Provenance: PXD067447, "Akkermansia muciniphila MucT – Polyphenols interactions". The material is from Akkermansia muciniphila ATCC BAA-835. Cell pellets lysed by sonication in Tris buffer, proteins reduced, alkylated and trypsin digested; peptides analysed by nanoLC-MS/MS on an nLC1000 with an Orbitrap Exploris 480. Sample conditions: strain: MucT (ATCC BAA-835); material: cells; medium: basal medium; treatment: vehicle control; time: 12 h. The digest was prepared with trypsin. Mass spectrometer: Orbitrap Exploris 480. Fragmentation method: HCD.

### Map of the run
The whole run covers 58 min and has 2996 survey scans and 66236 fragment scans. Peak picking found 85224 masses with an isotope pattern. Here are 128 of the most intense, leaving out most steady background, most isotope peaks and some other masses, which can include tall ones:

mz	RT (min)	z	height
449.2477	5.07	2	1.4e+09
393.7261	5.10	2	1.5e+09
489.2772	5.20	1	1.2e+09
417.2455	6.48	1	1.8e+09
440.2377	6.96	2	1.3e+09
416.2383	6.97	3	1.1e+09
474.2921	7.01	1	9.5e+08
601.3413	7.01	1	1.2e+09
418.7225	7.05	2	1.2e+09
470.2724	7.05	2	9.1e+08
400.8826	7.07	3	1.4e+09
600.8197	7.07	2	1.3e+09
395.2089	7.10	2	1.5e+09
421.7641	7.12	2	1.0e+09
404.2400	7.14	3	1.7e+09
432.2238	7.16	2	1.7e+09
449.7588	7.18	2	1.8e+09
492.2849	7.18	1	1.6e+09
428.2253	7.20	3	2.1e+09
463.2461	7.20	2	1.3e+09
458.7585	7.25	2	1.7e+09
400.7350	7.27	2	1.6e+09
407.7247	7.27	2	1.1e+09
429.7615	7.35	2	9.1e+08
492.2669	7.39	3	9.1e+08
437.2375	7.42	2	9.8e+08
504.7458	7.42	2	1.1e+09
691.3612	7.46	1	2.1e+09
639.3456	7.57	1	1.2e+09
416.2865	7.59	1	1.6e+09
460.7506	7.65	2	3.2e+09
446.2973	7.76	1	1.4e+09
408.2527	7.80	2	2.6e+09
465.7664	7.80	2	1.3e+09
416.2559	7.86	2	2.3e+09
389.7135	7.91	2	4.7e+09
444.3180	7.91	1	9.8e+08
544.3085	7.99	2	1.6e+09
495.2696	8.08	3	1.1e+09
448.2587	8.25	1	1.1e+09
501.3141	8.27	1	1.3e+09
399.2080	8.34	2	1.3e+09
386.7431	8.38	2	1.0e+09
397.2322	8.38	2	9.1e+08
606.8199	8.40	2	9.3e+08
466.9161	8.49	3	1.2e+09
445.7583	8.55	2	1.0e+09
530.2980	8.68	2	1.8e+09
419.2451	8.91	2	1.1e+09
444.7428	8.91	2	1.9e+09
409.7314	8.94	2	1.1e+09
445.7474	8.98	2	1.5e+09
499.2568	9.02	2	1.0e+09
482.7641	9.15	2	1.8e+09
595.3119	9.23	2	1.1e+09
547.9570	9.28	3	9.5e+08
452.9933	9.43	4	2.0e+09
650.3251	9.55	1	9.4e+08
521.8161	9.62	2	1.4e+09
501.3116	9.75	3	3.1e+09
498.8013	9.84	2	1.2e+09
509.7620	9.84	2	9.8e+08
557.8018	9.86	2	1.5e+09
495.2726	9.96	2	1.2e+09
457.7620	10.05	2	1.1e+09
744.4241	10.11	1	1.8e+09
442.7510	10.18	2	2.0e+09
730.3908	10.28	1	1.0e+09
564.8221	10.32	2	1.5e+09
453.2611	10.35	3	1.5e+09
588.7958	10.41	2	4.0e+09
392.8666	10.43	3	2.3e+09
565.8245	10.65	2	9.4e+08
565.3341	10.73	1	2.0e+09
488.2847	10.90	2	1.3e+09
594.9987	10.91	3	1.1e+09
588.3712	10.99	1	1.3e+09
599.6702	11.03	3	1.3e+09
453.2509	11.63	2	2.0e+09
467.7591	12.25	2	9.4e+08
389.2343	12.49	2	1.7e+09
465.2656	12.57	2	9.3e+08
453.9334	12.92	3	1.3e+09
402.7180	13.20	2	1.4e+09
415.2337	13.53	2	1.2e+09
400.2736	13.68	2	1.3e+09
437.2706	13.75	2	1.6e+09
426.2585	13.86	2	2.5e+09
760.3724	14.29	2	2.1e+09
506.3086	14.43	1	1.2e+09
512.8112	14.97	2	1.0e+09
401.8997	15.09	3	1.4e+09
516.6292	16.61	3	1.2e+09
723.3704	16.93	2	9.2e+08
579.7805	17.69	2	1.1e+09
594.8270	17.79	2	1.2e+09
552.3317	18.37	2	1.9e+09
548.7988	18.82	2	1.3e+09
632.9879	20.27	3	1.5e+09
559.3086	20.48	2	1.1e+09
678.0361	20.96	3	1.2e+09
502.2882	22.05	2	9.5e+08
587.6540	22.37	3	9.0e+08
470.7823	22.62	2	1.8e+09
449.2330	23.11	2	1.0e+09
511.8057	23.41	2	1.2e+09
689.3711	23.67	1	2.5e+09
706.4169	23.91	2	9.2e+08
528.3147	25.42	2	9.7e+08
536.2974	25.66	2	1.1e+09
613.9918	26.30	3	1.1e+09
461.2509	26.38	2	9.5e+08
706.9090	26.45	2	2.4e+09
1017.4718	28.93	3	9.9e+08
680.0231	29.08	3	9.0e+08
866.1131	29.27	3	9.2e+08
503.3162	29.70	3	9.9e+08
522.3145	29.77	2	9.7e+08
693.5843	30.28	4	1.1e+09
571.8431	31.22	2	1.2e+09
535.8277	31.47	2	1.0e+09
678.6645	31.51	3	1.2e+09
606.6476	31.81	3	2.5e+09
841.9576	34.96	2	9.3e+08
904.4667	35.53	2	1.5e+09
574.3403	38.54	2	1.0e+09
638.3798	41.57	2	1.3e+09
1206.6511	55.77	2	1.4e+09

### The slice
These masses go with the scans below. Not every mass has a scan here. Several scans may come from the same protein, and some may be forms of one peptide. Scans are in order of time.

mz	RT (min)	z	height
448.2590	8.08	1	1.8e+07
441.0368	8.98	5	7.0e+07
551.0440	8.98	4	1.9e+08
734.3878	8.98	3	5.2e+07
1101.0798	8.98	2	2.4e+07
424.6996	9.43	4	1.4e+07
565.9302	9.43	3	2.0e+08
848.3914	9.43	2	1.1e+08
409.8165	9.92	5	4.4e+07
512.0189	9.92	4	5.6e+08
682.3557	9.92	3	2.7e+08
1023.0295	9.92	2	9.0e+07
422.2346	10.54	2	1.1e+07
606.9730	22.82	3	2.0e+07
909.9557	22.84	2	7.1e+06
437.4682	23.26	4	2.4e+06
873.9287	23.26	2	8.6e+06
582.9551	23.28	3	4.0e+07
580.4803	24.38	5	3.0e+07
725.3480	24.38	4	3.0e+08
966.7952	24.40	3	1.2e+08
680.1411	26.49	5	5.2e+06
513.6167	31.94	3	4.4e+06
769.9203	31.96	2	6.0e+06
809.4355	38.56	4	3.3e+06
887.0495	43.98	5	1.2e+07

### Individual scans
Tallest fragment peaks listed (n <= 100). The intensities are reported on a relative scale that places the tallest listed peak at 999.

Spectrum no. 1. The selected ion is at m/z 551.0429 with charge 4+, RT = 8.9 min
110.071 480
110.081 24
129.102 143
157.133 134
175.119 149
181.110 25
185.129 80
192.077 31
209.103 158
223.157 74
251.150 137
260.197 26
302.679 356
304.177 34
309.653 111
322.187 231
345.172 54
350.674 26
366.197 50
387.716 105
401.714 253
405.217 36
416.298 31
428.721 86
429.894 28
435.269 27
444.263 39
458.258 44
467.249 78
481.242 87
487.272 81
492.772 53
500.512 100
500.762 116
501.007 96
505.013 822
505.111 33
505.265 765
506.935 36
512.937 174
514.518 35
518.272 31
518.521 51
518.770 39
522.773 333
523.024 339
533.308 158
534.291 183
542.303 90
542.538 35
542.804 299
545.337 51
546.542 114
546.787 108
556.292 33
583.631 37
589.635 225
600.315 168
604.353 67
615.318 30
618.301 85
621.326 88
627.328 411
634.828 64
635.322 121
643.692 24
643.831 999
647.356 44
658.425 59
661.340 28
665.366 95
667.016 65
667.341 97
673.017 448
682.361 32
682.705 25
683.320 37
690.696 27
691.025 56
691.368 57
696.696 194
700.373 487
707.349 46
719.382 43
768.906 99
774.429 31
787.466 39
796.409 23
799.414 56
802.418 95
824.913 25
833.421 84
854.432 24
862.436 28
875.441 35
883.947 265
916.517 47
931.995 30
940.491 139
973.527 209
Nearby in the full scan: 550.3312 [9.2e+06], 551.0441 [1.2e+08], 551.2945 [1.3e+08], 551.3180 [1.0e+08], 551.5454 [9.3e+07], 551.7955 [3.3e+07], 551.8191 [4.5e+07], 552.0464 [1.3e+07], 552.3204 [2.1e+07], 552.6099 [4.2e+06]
Fragment ions: 175.119: y1; 604.353: y5; 302.679: y5²⁺; 719.382: y6; 428.721: y7²⁺; 492.772: y8²⁺; 600.315: y10²⁺; 643.831: y11²⁺; 700.373: y12²⁺; 467.249: y12³⁺; 768.906: y13²⁺; 512.937: y13³⁺; 833.421: y14²⁺; 883.947: y15²⁺; 589.635: y15³⁺; 940.491: y16²⁺; 627.328: y16³⁺; 673.017: y17³⁺; 505.013: y17⁴⁺; 696.696: y18³⁺; 522.773: y18⁴⁺; 185.129: b2; 322.187: b3; 435.269: b4; 665.366: b6; 802.418: b7; 401.714: b7²⁺; 458.258: b8²⁺; 799.414: b14²⁺; 487.272: y4-H2O; 634.828: y11-H2O²⁺; 635.322: y11-NH3²⁺; 691.368: y12-H2O²⁺; 824.913: y14-NH3²⁺; 875.441: y15-NH3²⁺; 304.177: b3-H2O; 647.356: b6-H2O; 157.133: a2; 774.429: a7; 546.542: p-H2O⁴⁺; 546.787: p-NH3⁴⁺; 181.110: internal AH-CO; 209.103: internal AH; 223.157: internal HL-CO; 251.150: internal HL; 481.242: internal HLTE; 110.071: H immonium; 505.265: y17⁴⁺ iso1; 523.024: y18⁴⁺ iso1
Peptide candidates:
1. IAHLTEHLSTNKHDVSSRR	0.99
Probably mixed in: KGEEIEKIR [z=2] - 416.298: y3; 545.337: y4; 658.425: y5; 787.466: y6; 973.527: y8

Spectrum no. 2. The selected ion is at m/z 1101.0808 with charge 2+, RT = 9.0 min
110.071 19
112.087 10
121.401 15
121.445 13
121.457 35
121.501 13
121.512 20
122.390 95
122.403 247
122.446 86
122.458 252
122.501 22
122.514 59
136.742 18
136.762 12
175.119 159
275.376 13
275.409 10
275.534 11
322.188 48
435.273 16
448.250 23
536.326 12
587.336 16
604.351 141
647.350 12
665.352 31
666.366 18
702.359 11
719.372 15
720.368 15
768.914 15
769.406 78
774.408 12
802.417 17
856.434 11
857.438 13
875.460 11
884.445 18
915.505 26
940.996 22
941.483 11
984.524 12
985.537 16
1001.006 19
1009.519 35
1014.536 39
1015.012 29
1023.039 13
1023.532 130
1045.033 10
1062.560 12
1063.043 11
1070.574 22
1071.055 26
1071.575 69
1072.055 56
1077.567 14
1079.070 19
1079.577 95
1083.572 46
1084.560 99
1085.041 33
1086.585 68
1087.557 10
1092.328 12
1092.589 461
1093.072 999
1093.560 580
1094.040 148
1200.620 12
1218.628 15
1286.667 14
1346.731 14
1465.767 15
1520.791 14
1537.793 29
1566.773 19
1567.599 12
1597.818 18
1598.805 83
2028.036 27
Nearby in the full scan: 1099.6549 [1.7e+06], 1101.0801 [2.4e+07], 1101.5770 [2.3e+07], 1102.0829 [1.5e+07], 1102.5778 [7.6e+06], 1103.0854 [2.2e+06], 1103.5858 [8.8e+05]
The same neutral mass as scan 1, in a different charge state and at about the same time. The peaks in common include that scan's b3, b4, b6, b7, y1, y5, y6 and y13²⁺.
Fragment ions: 175.119: y1; 604.351: y5; 719.372: y6; 856.434: y7; 984.524: y8; 1286.667: y11; 768.914: y13²⁺; 322.188: b3; 435.273: b4; 536.326: b5; 665.352: b6; 802.417: b7; 915.505: b8; 1597.818: b14; 587.336: y5-NH3; 702.359: y6-NH3; 647.350: b6-H2O; 1200.620: b11-NH3; 1465.767: b13-NH3; 110.071: H immonium; 112.087: R-NH3 immonium
Peptide candidates:
1. IAHLTEHLSTNKHDVSSRR	0.90

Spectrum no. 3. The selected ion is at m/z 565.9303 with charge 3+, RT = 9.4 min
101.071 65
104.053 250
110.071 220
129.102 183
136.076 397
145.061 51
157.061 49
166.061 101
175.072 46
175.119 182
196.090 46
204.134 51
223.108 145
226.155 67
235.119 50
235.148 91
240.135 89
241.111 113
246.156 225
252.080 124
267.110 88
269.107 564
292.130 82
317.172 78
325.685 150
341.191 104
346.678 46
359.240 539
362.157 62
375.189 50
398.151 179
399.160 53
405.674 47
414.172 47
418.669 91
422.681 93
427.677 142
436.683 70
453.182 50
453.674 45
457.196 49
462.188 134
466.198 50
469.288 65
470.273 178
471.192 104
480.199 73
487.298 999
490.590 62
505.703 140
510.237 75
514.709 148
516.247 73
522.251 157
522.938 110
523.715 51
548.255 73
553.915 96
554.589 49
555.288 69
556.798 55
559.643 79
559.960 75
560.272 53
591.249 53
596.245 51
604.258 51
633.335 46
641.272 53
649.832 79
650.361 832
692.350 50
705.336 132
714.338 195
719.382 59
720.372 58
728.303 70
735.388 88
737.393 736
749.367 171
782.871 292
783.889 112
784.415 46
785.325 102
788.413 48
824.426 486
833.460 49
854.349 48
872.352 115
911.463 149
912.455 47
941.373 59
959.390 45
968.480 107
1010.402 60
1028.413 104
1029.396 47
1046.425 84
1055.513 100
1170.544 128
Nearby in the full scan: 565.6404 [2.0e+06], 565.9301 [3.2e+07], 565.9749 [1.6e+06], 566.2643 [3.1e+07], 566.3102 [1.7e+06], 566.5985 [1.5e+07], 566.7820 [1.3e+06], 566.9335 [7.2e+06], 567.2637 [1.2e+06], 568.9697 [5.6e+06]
Fragment ions: 175.119: y1; 246.156: y2; 359.240: y3; 487.298: y4; 650.361: y5; 325.685: y5²⁺; 737.393: y6; 824.426: y7; 911.463: y8; 968.480: y9; 1055.513: y10; 1170.544: y11; 714.338: y13²⁺; 782.871: y14²⁺; 522.251: y14³⁺; 269.107: b2; 398.151: b3; 641.272: b5; 728.303: b6; 785.325: b7; 872.352: b8; 436.683: b8²⁺; 959.390: b9; 480.199: b9²⁺; 1046.425: b10; 523.715: b10²⁺; 469.288: y4-H2O; 470.273: y4-NH3; 633.335: y5-NH3; 317.172: y5-NH3²⁺; 719.382: y6-H2O; 720.372: y6-NH3; 705.336: y13-H2O²⁺; 854.349: b8-H2O; 427.677: b8-H2O²⁺; 941.373: b9-H2O; 471.192: b9-H2O²⁺; 1028.413: b10-H2O; 1029.396: b10-NH3; 514.709: b10-H2O²⁺; 596.245: b11-H2O²⁺; 241.111: a2; 145.061: internal SG; 157.061: internal SS-H2O; 175.072: internal SS; 267.110: internal HE; 292.130: internal YQ; 101.071: Q immonium; 104.053: M immonium; 110.071: H immonium; 136.076: Y immonium
Peptide candidates:
1. MHEKDSGSSSYQIAR	0.99

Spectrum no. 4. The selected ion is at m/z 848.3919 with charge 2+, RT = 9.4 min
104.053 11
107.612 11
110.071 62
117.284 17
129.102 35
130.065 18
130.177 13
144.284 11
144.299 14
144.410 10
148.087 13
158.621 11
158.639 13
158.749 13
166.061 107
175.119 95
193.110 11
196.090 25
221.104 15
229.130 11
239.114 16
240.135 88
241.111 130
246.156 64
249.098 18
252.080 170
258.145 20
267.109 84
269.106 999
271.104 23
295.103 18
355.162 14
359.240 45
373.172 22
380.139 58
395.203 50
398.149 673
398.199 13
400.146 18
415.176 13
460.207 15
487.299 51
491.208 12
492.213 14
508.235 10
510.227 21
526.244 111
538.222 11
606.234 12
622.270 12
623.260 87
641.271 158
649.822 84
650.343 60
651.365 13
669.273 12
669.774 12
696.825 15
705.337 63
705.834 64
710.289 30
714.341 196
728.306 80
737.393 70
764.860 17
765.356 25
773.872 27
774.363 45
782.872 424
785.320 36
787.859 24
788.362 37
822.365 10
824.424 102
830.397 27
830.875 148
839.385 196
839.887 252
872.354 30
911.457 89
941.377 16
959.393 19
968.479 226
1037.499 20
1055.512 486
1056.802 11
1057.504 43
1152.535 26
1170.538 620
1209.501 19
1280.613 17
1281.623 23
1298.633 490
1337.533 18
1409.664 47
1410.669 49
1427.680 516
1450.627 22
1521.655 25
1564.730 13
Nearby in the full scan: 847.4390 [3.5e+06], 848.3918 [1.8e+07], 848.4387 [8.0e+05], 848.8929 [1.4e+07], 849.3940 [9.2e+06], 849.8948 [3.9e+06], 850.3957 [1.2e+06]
Same neutral mass as scan 3, at another charge and at about the same time. Recurring here: that scan's y6, y7, y8, y9, y10, y11, y13²⁺ and y14²⁺.
Fragment ions: 175.119: y1; 246.156: y2; 359.240: y3; 487.299: y4; 737.393: y6; 824.424: y7; 911.457: y8; 968.479: y9; 1055.512: y10; 1170.538: y11; 1298.633: y12; 649.822: y12²⁺; 1427.680: y13; 714.341: y13²⁺; 1564.730: y14; 782.872: y14²⁺; 269.106: b2; 398.149: b3; 526.244: b4; 641.271: b5; 728.306: b6; 785.320: b7; 872.354: b8; 959.393: b9; 1337.533: b12; 669.273: b12²⁺; 1450.627: b13; 1521.655: b14; 229.130: y2-NH3; 1037.499: y10-H2O; 1152.535: y11-H2O; 1280.613: y12-H2O; 1409.664: y13-H2O; 705.337: y13-H2O²⁺; 705.834: y13-NH3²⁺; 773.872: y14-H2O²⁺; 774.363: y14-NH3²⁺; 380.139: b3-H2O; 508.235: b4-H2O; 623.260: b5-H2O; 710.289: b6-H2O; 941.377: b9-H2O; 241.111: a2; 839.385: p-H2O²⁺; 239.114: internal HE-CO; 240.135: internal EK-H2O; 249.098: internal HE-H2O; 258.145: internal EK; 267.109: internal HE; 355.162: internal EKD-H2O; 373.172: internal EKD; 395.203: internal HEK; 460.207: internal EKDS; 510.227: internal HEKD; 104.053: M immonium; 110.071: H immonium; 669.774: b12²⁺ iso1; 839.887: p-H2O²⁺ iso1; 1281.623: y12-H2O iso1; 1410.669: y13-H2O iso1
Peptide candidates:
1. MHEKDSGSSSYQIAR	0.99

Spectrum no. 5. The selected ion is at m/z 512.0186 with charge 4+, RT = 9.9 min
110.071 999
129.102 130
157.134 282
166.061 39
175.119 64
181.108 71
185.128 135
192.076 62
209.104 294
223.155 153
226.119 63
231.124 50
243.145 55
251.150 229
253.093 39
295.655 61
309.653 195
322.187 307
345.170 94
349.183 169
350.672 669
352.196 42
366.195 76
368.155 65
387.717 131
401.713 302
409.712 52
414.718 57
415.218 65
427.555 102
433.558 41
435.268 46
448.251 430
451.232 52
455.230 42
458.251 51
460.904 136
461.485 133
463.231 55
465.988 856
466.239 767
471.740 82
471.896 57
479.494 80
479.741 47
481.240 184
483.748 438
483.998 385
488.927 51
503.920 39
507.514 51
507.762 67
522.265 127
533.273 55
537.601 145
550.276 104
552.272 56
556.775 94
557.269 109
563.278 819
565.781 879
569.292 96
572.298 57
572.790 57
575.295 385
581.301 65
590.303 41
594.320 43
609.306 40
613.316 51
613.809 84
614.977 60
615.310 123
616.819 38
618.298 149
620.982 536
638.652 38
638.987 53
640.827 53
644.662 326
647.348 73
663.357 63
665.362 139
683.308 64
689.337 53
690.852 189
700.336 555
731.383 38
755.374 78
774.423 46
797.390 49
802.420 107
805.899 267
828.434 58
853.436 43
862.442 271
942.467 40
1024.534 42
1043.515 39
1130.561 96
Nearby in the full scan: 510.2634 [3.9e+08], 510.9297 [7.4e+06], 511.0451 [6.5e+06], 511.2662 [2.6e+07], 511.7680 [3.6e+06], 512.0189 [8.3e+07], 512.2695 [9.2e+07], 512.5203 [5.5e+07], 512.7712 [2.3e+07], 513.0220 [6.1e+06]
Relative to scan 1, the neutral mass is about 156.10 Da lighter. Shared peaks include that scan's b2, b3, b4, b6, b7, b7²⁺, b8²⁺ and y1. Moved by the same mass, divided by the ion's charge: that scan's y5 to 448.251 (y4 here), y6 to 563.278 (y5 here), y7²⁺ to 350.672 (y6²⁺ here), y8²⁺ to 414.718 (y7²⁺ here), y10²⁺ to 522.265 (y9²⁺ here).
Fragment ions: 175.119: y1; 349.183: y3; 448.251: y4; 563.278: y5; 700.336: y6; 350.672: y6²⁺; 828.434: y7; 414.718: y7²⁺; 942.467: y8; 471.740: y8²⁺; 1043.515: y9; 522.265: y9²⁺; 1130.561: y10; 565.781: y10²⁺; 415.218: y11³⁺; 690.852: y12²⁺; 460.904: y12³⁺; 755.374: y13²⁺; 503.920: y13³⁺; 805.899: y14²⁺; 537.601: y14³⁺; 862.442: y15²⁺; 575.295: y15³⁺; 620.982: y16³⁺; 465.988: y16⁴⁺; 644.662: y17³⁺; 483.748: y17⁴⁺; 185.128: b2; 322.187: b3; 435.268: b4; 665.362: b6; 802.420: b7; 401.713: b7²⁺; 458.251: b8²⁺; 533.273: b14³⁺; 683.308: y6-NH3; 463.231: y8-NH3²⁺; 556.775: y10-H2O²⁺; 557.269: y10-NH3²⁺; 613.316: y11-H2O²⁺; 613.809: y11-NH3²⁺; 797.390: y14-NH3²⁺; 853.436: y15-H2O²⁺; 647.348: b6-H2O; 157.134: a2; 774.423: a7; 507.514: p-H2O⁴⁺; 507.762: p-NH3⁴⁺; 181.108: internal AH-CO; 209.104: internal AH; 223.155: internal HL-CO; 243.145: internal NK; 251.150: internal HL; 253.093: internal HD; 352.196: internal HLT; 368.155: internal TEH; 481.240: internal HLTE; 110.071: H immonium; 466.239: y16⁴⁺ iso1; 483.998: y17⁴⁺ iso1
Peptide candidates:
1. IAHLTEHLSTNKHDVSSR	0.99

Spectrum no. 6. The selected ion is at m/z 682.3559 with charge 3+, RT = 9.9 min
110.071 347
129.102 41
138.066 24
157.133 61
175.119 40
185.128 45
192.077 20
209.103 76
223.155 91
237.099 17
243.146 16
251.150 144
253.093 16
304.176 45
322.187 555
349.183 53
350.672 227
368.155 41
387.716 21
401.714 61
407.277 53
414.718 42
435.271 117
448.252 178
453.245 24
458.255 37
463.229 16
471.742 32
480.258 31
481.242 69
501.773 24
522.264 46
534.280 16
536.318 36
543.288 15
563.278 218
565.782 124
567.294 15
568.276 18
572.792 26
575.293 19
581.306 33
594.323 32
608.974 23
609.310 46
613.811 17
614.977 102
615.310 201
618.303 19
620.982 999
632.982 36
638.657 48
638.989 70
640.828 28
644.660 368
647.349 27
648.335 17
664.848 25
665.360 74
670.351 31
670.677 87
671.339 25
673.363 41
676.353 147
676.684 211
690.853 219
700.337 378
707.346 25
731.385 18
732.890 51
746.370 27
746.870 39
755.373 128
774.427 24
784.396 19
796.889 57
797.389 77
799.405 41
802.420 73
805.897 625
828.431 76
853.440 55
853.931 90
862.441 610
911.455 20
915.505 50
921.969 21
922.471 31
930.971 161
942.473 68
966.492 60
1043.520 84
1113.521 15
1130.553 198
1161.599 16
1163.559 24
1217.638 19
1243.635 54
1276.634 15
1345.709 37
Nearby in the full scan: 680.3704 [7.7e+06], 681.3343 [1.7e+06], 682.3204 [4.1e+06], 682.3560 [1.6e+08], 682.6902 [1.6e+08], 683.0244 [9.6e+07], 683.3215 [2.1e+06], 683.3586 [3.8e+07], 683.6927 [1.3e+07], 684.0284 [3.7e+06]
Same neutral mass as scan 5, in a different charge state and at about the same time. Recurring here: that scan's y10²⁺, y12²⁺, y13²⁺, y14²⁺, y15²⁺, y15³⁺, y16³⁺ and y17³⁺.
Fragment ions: 175.119: y1; 349.183: y3; 448.252: y4; 563.278: y5; 700.337: y6; 350.672: y6²⁺; 828.431: y7; 414.718: y7²⁺; 942.473: y8; 471.742: y8²⁺; 1043.520: y9; 522.264: y9²⁺; 1130.553: y10; 565.782: y10²⁺; 1243.635: y11; 690.853: y12²⁺; 755.373: y13²⁺; 805.897: y14²⁺; 862.441: y15²⁺; 575.293: y15³⁺; 930.971: y16²⁺; 620.982: y16³⁺; 966.492: y17²⁺; 644.660: y17³⁺; 185.128: b2; 322.187: b3; 435.271: b4; 536.318: b5; 665.360: b6; 802.420: b7; 401.714: b7²⁺; 915.505: b8; 458.255: b8²⁺; 501.773: b9²⁺; 1345.709: b12; 673.363: b12²⁺; 799.405: b14²⁺; 463.229: y8-NH3²⁺; 1113.521: y10-NH3; 613.811: y11-NH3²⁺; 746.370: y13-H2O²⁺; 796.889: y14-H2O²⁺; 797.389: y14-NH3²⁺; 853.440: y15-H2O²⁺; 853.931: y15-NH3²⁺; 921.969: y16-H2O²⁺; 304.176: b3-H2O; 647.349: b6-H2O; 543.288: b10-H2O²⁺; 664.848: b12-NH3²⁺; 732.890: b13-H2O²⁺; 157.133: a2; 407.277: a4; 774.427: a7; 676.353: p-H2O³⁺; 676.684: p-NH3³⁺; 209.103: internal AH; 223.155: internal HL-CO; 243.146: internal NK; 251.150: internal HL; 253.093: internal HD; 368.155: internal TEH; 480.258: internal KHDV; 481.242: internal HLTE; 110.071: H immonium; 746.870: y13-H2O²⁺ iso1; 922.471: y16-H2O²⁺ iso1
Peptide candidates:
1. IAHLTEHLSTNKHDVSSR	0.99

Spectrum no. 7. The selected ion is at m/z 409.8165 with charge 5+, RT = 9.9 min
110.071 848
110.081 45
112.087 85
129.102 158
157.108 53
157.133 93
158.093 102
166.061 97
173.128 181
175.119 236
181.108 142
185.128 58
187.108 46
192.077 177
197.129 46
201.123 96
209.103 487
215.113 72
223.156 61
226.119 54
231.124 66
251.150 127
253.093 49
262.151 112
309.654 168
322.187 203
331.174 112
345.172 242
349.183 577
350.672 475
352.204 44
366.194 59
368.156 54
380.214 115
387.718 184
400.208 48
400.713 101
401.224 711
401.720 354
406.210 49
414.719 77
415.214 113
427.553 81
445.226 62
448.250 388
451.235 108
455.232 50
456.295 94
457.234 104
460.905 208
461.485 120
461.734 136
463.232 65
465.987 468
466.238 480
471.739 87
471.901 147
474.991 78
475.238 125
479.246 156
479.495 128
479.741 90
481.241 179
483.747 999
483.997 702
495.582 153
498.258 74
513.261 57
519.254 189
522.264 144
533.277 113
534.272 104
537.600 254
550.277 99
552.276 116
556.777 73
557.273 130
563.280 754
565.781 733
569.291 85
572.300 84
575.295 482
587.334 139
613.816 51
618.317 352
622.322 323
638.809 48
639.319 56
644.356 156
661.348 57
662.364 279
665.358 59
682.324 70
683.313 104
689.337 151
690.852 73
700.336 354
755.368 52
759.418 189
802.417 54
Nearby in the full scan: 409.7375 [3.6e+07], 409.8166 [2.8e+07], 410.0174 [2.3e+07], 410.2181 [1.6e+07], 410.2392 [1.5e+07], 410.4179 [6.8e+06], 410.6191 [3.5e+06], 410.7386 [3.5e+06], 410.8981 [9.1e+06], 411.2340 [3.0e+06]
Same neutral mass as scan 6, at another charge and at about the same time. The peaks in common include that scan's y6²⁺, y7²⁺, y8²⁺, y9²⁺, y10²⁺, y12²⁺, y13²⁺ and y15³⁺.
Fragment ions: 175.119: y1; 262.151: y2; 349.183: y3; 448.250: y4; 563.280: y5; 700.336: y6; 350.672: y6²⁺; 414.719: y7²⁺; 471.739: y8²⁺; 522.264: y9²⁺; 565.781: y10²⁺; 622.322: y11²⁺; 415.214: y11³⁺; 690.852: y12²⁺; 460.905: y12³⁺; 755.368: y13²⁺; 537.600: y14³⁺; 575.295: y15³⁺; 185.128: b2; 322.187: b3; 665.358: b6; 802.417: b7; 533.277: b14³⁺; 157.108: y1-H2O; 158.093: y1-NH3; 331.174: y3-H2O; 682.324: y6-H2O; 683.313: y6-NH3; 463.232: y8-NH3²⁺; 513.261: y9-H2O²⁺; 556.777: y10-H2O²⁺; 157.133: a2; 406.210: p-H2O⁵⁺; 173.128: internal LS-CO; 181.108: internal AH-CO; 187.108: internal VS; 201.123: internal LS; 209.103: internal AH; 223.156: internal HL-CO; 251.150: internal HL; 253.093: internal HD; 368.156: internal TEH; 481.241: internal HLTE; 110.071: H immonium; 112.087: R-NH3 immonium
Peptide candidates:
1. IAHLTEHLSTNKHDVSSR	0.99
Probably mixed in: RVTVMGR [z=2] - 456.295: b4; 587.334: b5; 644.356: b6; 662.364: y6

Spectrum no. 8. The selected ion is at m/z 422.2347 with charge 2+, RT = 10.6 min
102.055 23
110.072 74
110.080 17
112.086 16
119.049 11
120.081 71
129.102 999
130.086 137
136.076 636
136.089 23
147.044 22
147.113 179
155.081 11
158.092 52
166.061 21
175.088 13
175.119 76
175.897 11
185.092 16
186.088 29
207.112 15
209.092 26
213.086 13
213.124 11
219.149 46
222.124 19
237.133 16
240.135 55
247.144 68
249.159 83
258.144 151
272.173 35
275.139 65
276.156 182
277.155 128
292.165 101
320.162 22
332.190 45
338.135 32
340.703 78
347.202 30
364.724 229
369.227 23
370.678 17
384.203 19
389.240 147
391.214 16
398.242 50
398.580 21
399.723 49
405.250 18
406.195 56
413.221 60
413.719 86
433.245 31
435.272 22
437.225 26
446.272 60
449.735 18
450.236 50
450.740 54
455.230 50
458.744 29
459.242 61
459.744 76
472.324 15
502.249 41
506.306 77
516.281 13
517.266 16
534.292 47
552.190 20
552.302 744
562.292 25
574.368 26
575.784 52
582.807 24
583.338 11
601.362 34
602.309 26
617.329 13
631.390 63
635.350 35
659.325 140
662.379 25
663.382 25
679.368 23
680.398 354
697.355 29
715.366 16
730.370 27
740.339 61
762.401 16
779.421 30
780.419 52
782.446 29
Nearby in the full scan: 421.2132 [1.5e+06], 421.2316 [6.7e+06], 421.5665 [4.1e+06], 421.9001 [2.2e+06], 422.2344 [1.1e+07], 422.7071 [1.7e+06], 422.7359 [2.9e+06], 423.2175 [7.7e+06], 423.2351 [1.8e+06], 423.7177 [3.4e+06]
Fragment ions: nothing assigned
Peptide candidates: not identified

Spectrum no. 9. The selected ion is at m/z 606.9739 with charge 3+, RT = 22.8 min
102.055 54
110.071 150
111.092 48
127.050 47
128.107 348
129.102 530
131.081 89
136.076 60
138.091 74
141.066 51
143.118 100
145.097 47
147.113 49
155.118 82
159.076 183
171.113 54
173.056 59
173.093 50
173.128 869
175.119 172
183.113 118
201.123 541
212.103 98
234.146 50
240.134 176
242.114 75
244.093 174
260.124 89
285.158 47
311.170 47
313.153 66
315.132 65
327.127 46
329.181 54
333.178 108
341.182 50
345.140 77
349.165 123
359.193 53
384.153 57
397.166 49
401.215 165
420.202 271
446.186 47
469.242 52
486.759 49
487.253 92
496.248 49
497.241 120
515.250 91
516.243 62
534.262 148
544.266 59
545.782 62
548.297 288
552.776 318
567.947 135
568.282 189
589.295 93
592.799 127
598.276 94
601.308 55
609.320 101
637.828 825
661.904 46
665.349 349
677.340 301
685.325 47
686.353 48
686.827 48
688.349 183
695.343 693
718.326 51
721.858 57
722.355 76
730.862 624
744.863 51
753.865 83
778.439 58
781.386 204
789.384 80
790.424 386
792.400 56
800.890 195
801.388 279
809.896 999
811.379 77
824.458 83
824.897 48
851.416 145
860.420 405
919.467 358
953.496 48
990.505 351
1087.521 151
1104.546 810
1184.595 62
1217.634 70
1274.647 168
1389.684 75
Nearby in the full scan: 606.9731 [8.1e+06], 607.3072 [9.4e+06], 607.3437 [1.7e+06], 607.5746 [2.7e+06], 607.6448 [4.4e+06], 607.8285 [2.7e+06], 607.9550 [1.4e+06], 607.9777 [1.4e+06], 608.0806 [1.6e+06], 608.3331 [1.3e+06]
Fragment ions: 175.119: y1; 349.165: y2; 420.202: y3; 548.297: y4; 677.340: y5; 790.424: y6; 919.467: y7; 990.505: y8; 1104.546: y9; 552.776: y9²⁺; 1217.634: y10; 609.320: y10²⁺; 1274.647: y11; 637.828: y11²⁺; 1389.684: y12; 695.343: y12²⁺; 730.862: y13²⁺; 781.386: y14²⁺; 809.896: y15²⁺; 860.420: y16²⁺; 201.123: b2; 359.193: b4; 1087.521: y9-NH3; 544.266: y9-NH3²⁺; 686.827: y12-NH3²⁺; 721.858: y13-H2O²⁺; 722.355: y13-NH3²⁺; 800.890: y15-H2O²⁺; 801.388: y15-NH3²⁺; 851.416: y16-H2O²⁺; 183.113: b2-H2O; 240.134: b3-H2O; 341.182: b4-H2O; 173.128: a2; 131.081: internal TG-CO; 141.066: internal TG-H2O; 143.118: internal GI-CO; 145.097: internal TA-CO; 159.076: internal TG; 171.113: internal GI; 173.056: internal DG; 173.093: internal TA; 242.114: internal TGT-H2O; 244.093: internal ADG; 260.124: internal TGT; 285.158: internal GIN; 311.170: internal EKA-H2O; 315.132: internal NAE; 329.181: internal EKA; 345.140: internal GTAD; 102.055: E immonium
Peptide candidates:
1. VTGTADGINAELEKAC[Propionamide]R	0.90

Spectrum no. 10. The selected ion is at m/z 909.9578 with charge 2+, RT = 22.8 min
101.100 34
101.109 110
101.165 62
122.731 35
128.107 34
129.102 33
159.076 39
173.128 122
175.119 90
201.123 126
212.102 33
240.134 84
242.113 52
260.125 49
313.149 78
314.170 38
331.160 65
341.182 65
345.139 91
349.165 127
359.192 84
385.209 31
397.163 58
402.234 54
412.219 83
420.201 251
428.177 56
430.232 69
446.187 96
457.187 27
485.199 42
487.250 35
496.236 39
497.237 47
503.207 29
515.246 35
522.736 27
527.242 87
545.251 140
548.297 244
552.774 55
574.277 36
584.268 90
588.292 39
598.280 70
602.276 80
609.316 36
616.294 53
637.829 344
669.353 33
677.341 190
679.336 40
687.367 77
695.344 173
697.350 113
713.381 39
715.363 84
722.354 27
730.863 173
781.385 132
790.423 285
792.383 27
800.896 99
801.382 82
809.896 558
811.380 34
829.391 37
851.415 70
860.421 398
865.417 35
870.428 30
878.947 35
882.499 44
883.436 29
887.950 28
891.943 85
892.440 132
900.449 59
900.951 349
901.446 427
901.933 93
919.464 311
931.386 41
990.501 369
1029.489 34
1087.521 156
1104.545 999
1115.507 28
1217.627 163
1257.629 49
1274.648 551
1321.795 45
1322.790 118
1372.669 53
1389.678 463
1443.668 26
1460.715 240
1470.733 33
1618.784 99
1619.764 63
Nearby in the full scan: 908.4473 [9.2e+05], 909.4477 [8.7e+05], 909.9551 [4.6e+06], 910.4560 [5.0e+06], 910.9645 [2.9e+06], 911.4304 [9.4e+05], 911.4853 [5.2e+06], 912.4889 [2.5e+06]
Same neutral mass as scan 9, in a different charge state and at about the same time. Recurring here: that scan's y11, y11²⁺, y12, y12²⁺, y13²⁺, y14²⁺, y15²⁺ and y16²⁺.
Fragment ions: 175.119: y1; 349.165: y2; 420.201: y3; 548.297: y4; 677.341: y5; 790.423: y6; 919.464: y7; 990.501: y8; 1104.545: y9; 552.774: y9²⁺; 1217.627: y10; 609.316: y10²⁺; 1274.648: y11; 637.829: y11²⁺; 1389.678: y12; 695.344: y12²⁺; 1460.715: y13; 730.863: y13²⁺; 781.385: y14²⁺; 1618.784: y15; 809.896: y15²⁺; 860.421: y16²⁺; 201.123: b2; 359.192: b4; 430.232: b5; 545.251: b6; 602.276: b7; 715.363: b8; 900.449: b10; 1029.489: b11; 1470.733: b15; 1087.521: y9-NH3; 1257.629: y11-NH3; 722.354: y13-NH3²⁺; 800.896: y15-H2O²⁺; 801.382: y15-NH3²⁺; 851.415: y16-H2O²⁺; 240.134: b3-H2O; 341.182: b4-H2O; 412.219: b5-H2O; 527.242: b6-H2O; 584.268: b7-H2O; 697.350: b8-H2O; 173.128: a2; 402.234: a5; 687.367: a8; 900.951: p-H2O²⁺; 901.446: p-NH3²⁺; 159.076: internal TG; 242.113: internal TGT-H2O; 260.125: internal TGT; 314.170: internal AEL; 331.160: internal TGTA; 345.139: internal GTAD
Peptide candidates:
1. VTGTADGINAELEKAC[Propionamide]R	0.90

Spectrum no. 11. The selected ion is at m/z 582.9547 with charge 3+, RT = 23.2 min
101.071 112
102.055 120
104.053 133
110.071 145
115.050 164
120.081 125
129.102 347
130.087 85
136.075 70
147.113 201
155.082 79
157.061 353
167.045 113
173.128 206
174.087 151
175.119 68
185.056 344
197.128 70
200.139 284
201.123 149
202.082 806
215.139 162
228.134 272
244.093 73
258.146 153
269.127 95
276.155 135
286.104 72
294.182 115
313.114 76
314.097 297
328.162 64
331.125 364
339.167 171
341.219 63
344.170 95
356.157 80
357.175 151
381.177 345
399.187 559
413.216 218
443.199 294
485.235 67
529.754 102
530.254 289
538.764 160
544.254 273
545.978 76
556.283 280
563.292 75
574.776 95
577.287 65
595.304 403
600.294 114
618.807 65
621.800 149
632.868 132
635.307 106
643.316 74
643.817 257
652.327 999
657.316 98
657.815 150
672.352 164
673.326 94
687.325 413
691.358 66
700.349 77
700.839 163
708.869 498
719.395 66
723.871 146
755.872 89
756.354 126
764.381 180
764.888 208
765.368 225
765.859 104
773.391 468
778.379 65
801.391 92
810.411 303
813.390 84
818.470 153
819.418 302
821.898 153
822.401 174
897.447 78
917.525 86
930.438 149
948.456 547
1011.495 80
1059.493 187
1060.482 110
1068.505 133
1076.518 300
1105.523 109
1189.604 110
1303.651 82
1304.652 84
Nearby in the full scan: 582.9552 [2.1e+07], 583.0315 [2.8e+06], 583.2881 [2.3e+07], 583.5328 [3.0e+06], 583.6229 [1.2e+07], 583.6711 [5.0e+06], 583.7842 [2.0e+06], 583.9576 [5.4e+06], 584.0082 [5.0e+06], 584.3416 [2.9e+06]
Fragment ions: 147.113: y1; 276.155: y2; 413.216: y3; 544.254: y4; 672.352: y5; 819.418: y6; 948.456: y7; 1076.518: y8; 538.764: y8²⁺; 1189.604: y9; 595.304: y9²⁺; 1303.651: y10; 652.327: y10²⁺; 708.869: y11²⁺; 773.391: y12²⁺; 202.082: b2; 331.125: b3; 129.102: y1-H2O; 130.087: y1-NH3; 258.146: y2-H2O; 328.162: y5-NH3²⁺; 1059.493: y8-NH3; 529.754: y8-H2O²⁺; 530.254: y8-NH3²⁺; 643.316: y10-H2O²⁺; 643.817: y10-NH3²⁺; 700.349: y11-NH3²⁺; 764.381: y12-H2O²⁺; 821.898: y13-NH3²⁺; 185.056: b2-NH3; 313.114: b3-H2O; 314.097: b3-NH3; 174.087: a2; 200.139: internal IN-CO; 228.134: internal IN; 244.093: internal NE; 339.167: internal NEI-H2O; 341.219: internal INL; 357.175: internal NEI; 485.235: internal NLQE; 101.071: Q immonium; 102.055: E immonium; 104.053: M immonium; 110.071: H immonium; 120.081: F immonium; 764.888: y12-H2O²⁺ iso1; 822.401: y13-NH3²⁺ iso1; 1304.652: y10 iso1
Peptide candidates:
1. SNEINLQEFKMHEK	0.99

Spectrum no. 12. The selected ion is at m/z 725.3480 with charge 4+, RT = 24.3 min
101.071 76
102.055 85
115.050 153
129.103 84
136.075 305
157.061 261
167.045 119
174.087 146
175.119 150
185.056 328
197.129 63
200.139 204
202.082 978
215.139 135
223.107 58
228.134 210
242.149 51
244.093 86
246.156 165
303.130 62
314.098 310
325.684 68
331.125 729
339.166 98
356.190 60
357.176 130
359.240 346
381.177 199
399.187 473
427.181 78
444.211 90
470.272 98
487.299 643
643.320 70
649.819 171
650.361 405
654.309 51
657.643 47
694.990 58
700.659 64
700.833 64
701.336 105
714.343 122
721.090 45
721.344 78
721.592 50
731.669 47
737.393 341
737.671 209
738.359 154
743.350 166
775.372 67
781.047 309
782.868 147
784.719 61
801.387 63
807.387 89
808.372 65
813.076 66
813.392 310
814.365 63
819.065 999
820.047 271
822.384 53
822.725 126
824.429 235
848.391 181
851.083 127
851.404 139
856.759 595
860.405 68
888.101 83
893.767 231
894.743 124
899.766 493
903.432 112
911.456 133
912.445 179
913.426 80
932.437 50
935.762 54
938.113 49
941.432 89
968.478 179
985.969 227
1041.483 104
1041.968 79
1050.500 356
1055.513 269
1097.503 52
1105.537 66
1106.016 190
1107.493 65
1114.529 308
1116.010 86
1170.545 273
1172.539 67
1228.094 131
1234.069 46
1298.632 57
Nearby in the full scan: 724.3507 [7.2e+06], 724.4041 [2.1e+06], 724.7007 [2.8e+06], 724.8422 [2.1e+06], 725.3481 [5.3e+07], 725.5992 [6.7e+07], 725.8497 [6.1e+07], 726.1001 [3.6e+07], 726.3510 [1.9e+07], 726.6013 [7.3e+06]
Relative to scan 11, this peptide measures about 1151.52 Da heavier. Recurring here: that scan's b2 and b3. Moved by the same mass, divided by the ion's charge: that scan's y1 to 1298.632 (y12 here), y8²⁺ to 1114.529 (y19²⁺ here), y10²⁺ to 1228.094 (y21²⁺ here).
Fragment ions: 175.119: y1; 246.156: y2; 359.240: y3; 487.299: y4; 650.361: y5; 325.684: y5²⁺; 737.393: y6; 824.429: y7; 911.456: y8; 968.478: y9; 1055.513: y10; 1170.545: y11; 1298.632: y12; 649.819: y12²⁺; 714.343: y13²⁺; 782.868: y14²⁺; 848.391: y15²⁺; 912.445: y16²⁺; 985.969: y17²⁺; 657.643: y17³⁺; 1050.500: y18²⁺; 700.659: y18³⁺; 1114.529: y19²⁺; 743.350: y19³⁺; 781.047: y20³⁺; 1228.094: y21²⁺; 819.065: y21³⁺; 856.759: y22³⁺; 899.766: y23³⁺; 202.082: b2; 331.125: b3; 444.211: b4; 470.272: y4-NH3; 903.432: y16-H2O²⁺; 1041.483: y18-H2O²⁺; 1041.968: y18-NH3²⁺; 1106.016: y19-NH3²⁺; 185.056: b2-NH3; 314.098: b3-NH3; 427.181: b4-NH3; 654.309: b6-NH3; 913.426: b15-H2O²⁺; 1116.010: b20-H2O²⁺; 174.087: a2; 303.130: a3; 721.090: p-NH3⁴⁺; 200.139: internal IN-CO; 228.134: internal IN; 242.149: internal LQ; 244.093: internal NE; 339.166: internal NEI-H2O; 356.190: internal NLQ; 357.176: internal NEI; 101.071: Q immonium; 102.055: E immonium; 136.075: Y immonium; 721.344: p-NH3⁴⁺ iso1; 721.592: p-NH3⁴⁺ iso2
Peptide candidates:
1. SNEINLQEFKMHEKDSGSSSYQIAR	0.99

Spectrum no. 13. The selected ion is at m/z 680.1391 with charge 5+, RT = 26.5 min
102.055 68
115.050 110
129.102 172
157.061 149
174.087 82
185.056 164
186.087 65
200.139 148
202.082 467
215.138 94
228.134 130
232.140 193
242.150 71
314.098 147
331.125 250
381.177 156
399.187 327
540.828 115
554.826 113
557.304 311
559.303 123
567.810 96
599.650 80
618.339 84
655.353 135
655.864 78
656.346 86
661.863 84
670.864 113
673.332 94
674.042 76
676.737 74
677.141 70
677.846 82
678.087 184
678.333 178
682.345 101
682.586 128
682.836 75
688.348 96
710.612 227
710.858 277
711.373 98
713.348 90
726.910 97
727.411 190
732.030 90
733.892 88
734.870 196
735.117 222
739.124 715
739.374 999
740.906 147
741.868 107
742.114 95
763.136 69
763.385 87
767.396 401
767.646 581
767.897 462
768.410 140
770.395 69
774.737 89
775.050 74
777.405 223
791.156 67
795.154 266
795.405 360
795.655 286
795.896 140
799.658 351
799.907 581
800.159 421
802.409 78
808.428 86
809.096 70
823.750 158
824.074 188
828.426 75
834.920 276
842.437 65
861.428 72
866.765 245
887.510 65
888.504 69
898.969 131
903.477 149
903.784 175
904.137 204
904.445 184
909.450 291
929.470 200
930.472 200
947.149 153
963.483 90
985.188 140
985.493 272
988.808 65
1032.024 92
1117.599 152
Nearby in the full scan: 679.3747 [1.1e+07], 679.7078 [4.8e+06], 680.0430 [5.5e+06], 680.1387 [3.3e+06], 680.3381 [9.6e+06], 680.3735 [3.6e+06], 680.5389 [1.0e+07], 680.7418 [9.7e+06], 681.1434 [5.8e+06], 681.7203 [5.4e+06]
Compared with scan 12, this peptide measures about 498.30 Da heavier. Shared peaks include that scan's b2 and b3. Moved by the same mass, divided by the ion's charge: scan 12's y12²⁺ to 898.969 (y16²⁺ here), y13²⁺ to 963.483 (y17²⁺ here), y14²⁺ to 1032.024 (y18²⁺ here), y17³⁺ to 823.750 (y21³⁺ here), y18³⁺ to 866.765 (y22³⁺ here).
Fragment ions: 661.863: y11²⁺; 733.892: y13²⁺; 777.405: y14²⁺; 834.920: y15²⁺; 898.969: y16²⁺; 599.650: y16³⁺; 963.483: y17²⁺; 1032.024: y18²⁺; 688.348: y18³⁺; 732.030: y19³⁺; 823.750: y21³⁺; 866.765: y22³⁺; 909.450: y23³⁺; 947.149: y24³⁺; 202.082: b2; 331.125: b3; 768.410: y14-H2O²⁺; 185.056: b2-NH3; 314.098: b3-NH3; 174.087: a2; 676.737: p-NH3⁵⁺; 102.055: E immonium
Peptide candidates:
1. SNEINLQEFKMHEKDSGSSSYQIARLTQR	0.99
Probably mixed in: GQALRGKPWISDGIPIDGR [z=3] - 186.087: b2; 232.140: y2; 557.304: y5; 727.411: y7; 842.437: y8; 929.470: y9

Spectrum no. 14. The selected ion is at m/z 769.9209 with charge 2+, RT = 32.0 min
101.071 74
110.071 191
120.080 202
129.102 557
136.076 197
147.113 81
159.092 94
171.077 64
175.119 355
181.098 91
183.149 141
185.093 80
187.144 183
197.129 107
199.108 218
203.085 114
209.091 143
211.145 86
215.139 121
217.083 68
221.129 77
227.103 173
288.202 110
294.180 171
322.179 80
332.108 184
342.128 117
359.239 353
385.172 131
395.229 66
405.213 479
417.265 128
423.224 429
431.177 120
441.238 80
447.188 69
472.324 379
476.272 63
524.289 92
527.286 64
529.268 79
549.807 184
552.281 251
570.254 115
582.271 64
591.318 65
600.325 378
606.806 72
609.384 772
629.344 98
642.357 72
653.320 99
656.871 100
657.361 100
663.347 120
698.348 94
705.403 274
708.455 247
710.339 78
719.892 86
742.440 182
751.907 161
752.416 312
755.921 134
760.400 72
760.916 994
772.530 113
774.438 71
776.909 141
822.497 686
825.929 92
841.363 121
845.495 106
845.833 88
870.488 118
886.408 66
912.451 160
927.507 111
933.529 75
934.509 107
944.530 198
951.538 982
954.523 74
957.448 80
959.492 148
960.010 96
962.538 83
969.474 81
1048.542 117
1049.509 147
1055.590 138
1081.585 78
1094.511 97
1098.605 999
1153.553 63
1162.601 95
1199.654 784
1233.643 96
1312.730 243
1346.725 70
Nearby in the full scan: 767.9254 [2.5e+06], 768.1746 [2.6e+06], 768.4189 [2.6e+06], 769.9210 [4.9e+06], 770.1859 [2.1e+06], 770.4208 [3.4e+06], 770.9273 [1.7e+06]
Fragment ions: 175.119: y1; 288.202: y2; 359.239: y3; 472.324: y4; 609.384: y5; 708.455: y6; 822.497: y7; 951.538: y8; 476.272: y8²⁺; 1098.605: y9; 549.807: y9²⁺; 1199.654: y10; 600.325: y10²⁺; 1312.730: y11; 656.871: y11²⁺; 705.403: y12²⁺; 227.103: b2; 441.238: b4; 933.529: y8-H2O; 934.509: y8-NH3; 1081.585: y9-NH3; 209.091: b2-H2O; 322.179: b3-H2O; 423.224: b4-H2O; 912.451: b8-H2O; 1049.509: b9-H2O; 199.108: a2; 760.916: p-H2O²⁺; 183.149: internal PL-CO; 187.144: internal LT-CO; 197.129: internal LT-H2O; 211.145: internal PL; 215.139: internal LT; 110.071: H immonium; 120.080: F immonium
Peptide candidates:
1. EPLTFENVHLAIR	0.99

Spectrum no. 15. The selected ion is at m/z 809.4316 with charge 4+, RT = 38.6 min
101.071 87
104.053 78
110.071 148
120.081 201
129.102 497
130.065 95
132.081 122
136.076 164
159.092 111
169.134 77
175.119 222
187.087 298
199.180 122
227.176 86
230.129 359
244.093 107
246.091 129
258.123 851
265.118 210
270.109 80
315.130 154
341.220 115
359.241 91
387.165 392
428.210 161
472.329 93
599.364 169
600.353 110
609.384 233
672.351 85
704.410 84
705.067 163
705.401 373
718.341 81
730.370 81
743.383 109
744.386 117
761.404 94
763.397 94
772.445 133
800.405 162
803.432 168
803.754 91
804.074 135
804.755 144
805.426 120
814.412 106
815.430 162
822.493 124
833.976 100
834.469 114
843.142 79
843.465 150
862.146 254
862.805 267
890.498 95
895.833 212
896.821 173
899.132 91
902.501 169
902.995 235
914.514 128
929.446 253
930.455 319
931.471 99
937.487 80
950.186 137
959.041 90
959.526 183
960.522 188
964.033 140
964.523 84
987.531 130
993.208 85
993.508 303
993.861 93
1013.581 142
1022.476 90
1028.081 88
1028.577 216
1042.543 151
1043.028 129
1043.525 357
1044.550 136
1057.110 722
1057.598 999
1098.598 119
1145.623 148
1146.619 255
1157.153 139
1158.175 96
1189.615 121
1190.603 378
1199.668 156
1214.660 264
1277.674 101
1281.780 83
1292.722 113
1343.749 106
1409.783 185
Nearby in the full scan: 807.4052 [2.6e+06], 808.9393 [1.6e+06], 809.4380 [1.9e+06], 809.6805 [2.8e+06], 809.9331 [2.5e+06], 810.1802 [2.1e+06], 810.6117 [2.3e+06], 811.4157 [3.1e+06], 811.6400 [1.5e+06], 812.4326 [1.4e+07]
Compared with scan 14, the neutral mass is about 1695.87 Da heavier. Recurring here: that scan's y1, y3, y4, y5, y7, y9, y10 and y12²⁺.
Fragment ions: 175.119: y1; 359.241: y3; 472.329: y4; 609.384: y5; 822.493: y7; 1098.598: y9; 1199.668: y10; 1409.783: y12; 705.401: y12²⁺; 833.976: y14²⁺; 902.501: y15²⁺; 959.041: y16²⁺; 1057.110: y18²⁺; 705.067: y18³⁺; 1157.153: y20²⁺; 1214.660: y21²⁺; 843.142: y22³⁺; 1292.722: y23²⁺; 862.146: y23³⁺; 895.833: y24³⁺; 950.186: y25³⁺; 993.208: y26³⁺; 258.123: b2; 387.165: b3; 761.404: y13-NH3²⁺; 230.129: a2; 704.410: internal PVLHKE; 110.071: H immonium; 120.081: F immonium; 136.076: Y immonium; 159.092: W immonium; 902.995: y15²⁺ iso1
Peptide candidates:
1. AWEYTGVDSLPVLHKEPLTFENVHLAIR	0.99

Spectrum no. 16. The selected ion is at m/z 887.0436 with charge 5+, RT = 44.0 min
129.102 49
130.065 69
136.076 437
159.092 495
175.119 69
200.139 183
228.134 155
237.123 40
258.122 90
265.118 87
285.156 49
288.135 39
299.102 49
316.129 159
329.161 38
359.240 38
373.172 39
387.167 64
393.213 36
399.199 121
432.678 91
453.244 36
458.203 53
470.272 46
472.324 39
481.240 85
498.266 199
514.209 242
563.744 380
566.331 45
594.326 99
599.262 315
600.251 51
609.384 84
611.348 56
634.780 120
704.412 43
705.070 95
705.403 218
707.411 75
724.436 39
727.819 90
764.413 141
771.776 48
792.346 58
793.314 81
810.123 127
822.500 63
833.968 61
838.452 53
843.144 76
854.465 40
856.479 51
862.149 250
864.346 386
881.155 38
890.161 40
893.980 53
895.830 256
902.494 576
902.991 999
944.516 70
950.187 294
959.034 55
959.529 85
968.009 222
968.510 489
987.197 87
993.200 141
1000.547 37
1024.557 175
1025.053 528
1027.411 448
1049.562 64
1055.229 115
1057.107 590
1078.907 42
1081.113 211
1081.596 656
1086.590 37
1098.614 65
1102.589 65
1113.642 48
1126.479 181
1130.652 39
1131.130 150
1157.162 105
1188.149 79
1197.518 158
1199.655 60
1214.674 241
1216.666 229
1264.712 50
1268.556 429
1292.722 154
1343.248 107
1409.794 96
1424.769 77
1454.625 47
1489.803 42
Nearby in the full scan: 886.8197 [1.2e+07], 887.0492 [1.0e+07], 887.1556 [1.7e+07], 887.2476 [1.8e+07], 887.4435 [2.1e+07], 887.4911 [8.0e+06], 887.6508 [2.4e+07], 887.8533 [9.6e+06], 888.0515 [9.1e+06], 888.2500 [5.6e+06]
Relative to scan 15, this peptide measures about 1196.48 Da heavier. The peaks in common include that scan's y20²⁺, y21²⁺, y22³⁺, y23²⁺, y23³⁺, y24³⁺, y25³⁺ and y26³⁺. Shifted by that mass: that scan's b2 to 1454.625 (b12 here).
Fragment ions: 175.119: y1; 359.240: y3; 472.324: y4; 609.384: y5; 822.500: y7; 1098.614: y9; 1199.655: y10; 1409.794: y12; 705.403: y12²⁺; 833.968: y14²⁺; 902.494: y15²⁺; 959.034: y16²⁺; 1057.107: y18²⁺; 705.070: y18³⁺; 1113.642: y19²⁺; 1157.162: y20²⁺; 771.776: y20³⁺; 1214.674: y21²⁺; 810.123: y21³⁺; 843.144: y22³⁺; 1292.722: y23²⁺; 862.149: y23³⁺; 1343.248: y24²⁺; 895.830: y24³⁺; 1424.769: y25²⁺; 950.187: y25³⁺; 993.200: y26³⁺; 1055.229: y27³⁺; 1078.907: y28³⁺; 1102.589: y29³⁺; 793.314: b6; 864.346: b7; 432.678: b7²⁺; 1027.411: b8; 514.209: b8²⁺; 1126.479: b9; 563.744: b9²⁺; 1197.518: b10; 599.262: b10²⁺; 1268.556: b11; 634.780: b11²⁺; 1454.625: b12; 727.819: b12²⁺; 792.346: b13²⁺; 1081.596: y9-NH3; 893.980: y15-NH3²⁺; 237.123: internal YT-CO; 258.122: internal AW; 265.118: internal YT; 288.135: internal WE-CO; 316.129: internal WE; 329.161: internal AAW; 373.172: internal TGVD; 387.167: internal AWE; 458.203: internal AAWE; 704.412: internal PVLHKE; 136.076: Y immonium; 159.092: W immonium; 902.991: y15²⁺ iso1; 959.529: y16²⁺ iso1
Peptide candidates:
1. RNDDEYAYVAAWEYTGVDSLPVLHKEPLTFENVHLAIR	0.90
Probably mixed in: NLGNVLLMPGLINAHTHVPMTFLR [z=3] - 228.134: b2; 285.156: b3; 399.199: b4; 498.266: b5; 611.348: b6; 724.436: b7; 764.413: y6; 1000.547: y8

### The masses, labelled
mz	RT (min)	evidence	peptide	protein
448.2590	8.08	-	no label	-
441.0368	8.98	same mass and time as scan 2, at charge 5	IAHLTEHLSTNKHDVSSRR	rpsO
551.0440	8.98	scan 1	IAHLTEHLSTNKHDVSSRR	rpsO
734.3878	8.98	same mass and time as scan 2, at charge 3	IAHLTEHLSTNKHDVSSRR	rpsO
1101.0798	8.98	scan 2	IAHLTEHLSTNKHDVSSRR	rpsO
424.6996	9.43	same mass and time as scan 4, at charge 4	MHEKDSGSSSYQIAR	rpsO
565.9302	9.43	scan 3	MHEKDSGSSSYQIAR	rpsO
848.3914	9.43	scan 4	MHEKDSGSSSYQIAR	rpsO
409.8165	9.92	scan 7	IAHLTEHLSTNKHDVSSR	rpsO
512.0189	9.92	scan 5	IAHLTEHLSTNKHDVSSR	rpsO
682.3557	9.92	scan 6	IAHLTEHLSTNKHDVSSR	rpsO
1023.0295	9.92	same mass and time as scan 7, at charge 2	IAHLTEHLSTNKHDVSSR	rpsO
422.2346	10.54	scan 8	no label	-
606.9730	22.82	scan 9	VTGTADGINAELEKAC[Propionamide]R	succinate dehydrogenase (B2UQS9)
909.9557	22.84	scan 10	VTGTADGINAELEKAC[Propionamide]R	succinate dehydrogenase (B2UQS9)
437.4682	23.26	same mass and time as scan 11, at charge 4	SNEINLQEFKMHEK	rpsO
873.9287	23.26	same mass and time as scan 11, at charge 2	SNEINLQEFKMHEK	rpsO
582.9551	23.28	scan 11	SNEINLQEFKMHEK	rpsO
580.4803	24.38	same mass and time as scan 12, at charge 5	SNEINLQEFKMHEKDSGSSSYQIAR	rpsO
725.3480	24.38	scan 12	SNEINLQEFKMHEKDSGSSSYQIAR	rpsO
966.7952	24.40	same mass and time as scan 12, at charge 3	SNEINLQEFKMHEKDSGSSSYQIAR	rpsO
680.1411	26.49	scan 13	SNEINLQEFKMHEKDSGSSSYQIARLTQR	rpsO
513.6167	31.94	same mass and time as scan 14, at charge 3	EPLTFENVHLAIR	succinate dehydrogenase (B2UQS9)
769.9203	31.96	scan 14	EPLTFENVHLAIR	succinate dehydrogenase (B2UQS9)
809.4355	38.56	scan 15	AWEYTGVDSLPVLHKEPLTFENVHLAIR	succinate dehydrogenase (B2UQS9)
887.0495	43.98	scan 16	RNDDEYAYVAAWEYTGVDSLPVLHKEPLTFENVHLAIR	succinate dehydrogenase (B2UQS9)

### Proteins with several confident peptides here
- Scans 1, 2, 3, 4, 5, 6, 7, 11, 12 and 13: 6 peptides of Small ribosomal subunit protein uS15 (rpsO, B2UNB0). These scans cover residues 2-49 of its 84 residues.
- Scans 9, 10, 14, 15 and 16: 4 peptides of succinate dehydrogenase (Amuc_0985, B2UQS9). These scans cover residues 557-573 and 612-649 of its 652 residues.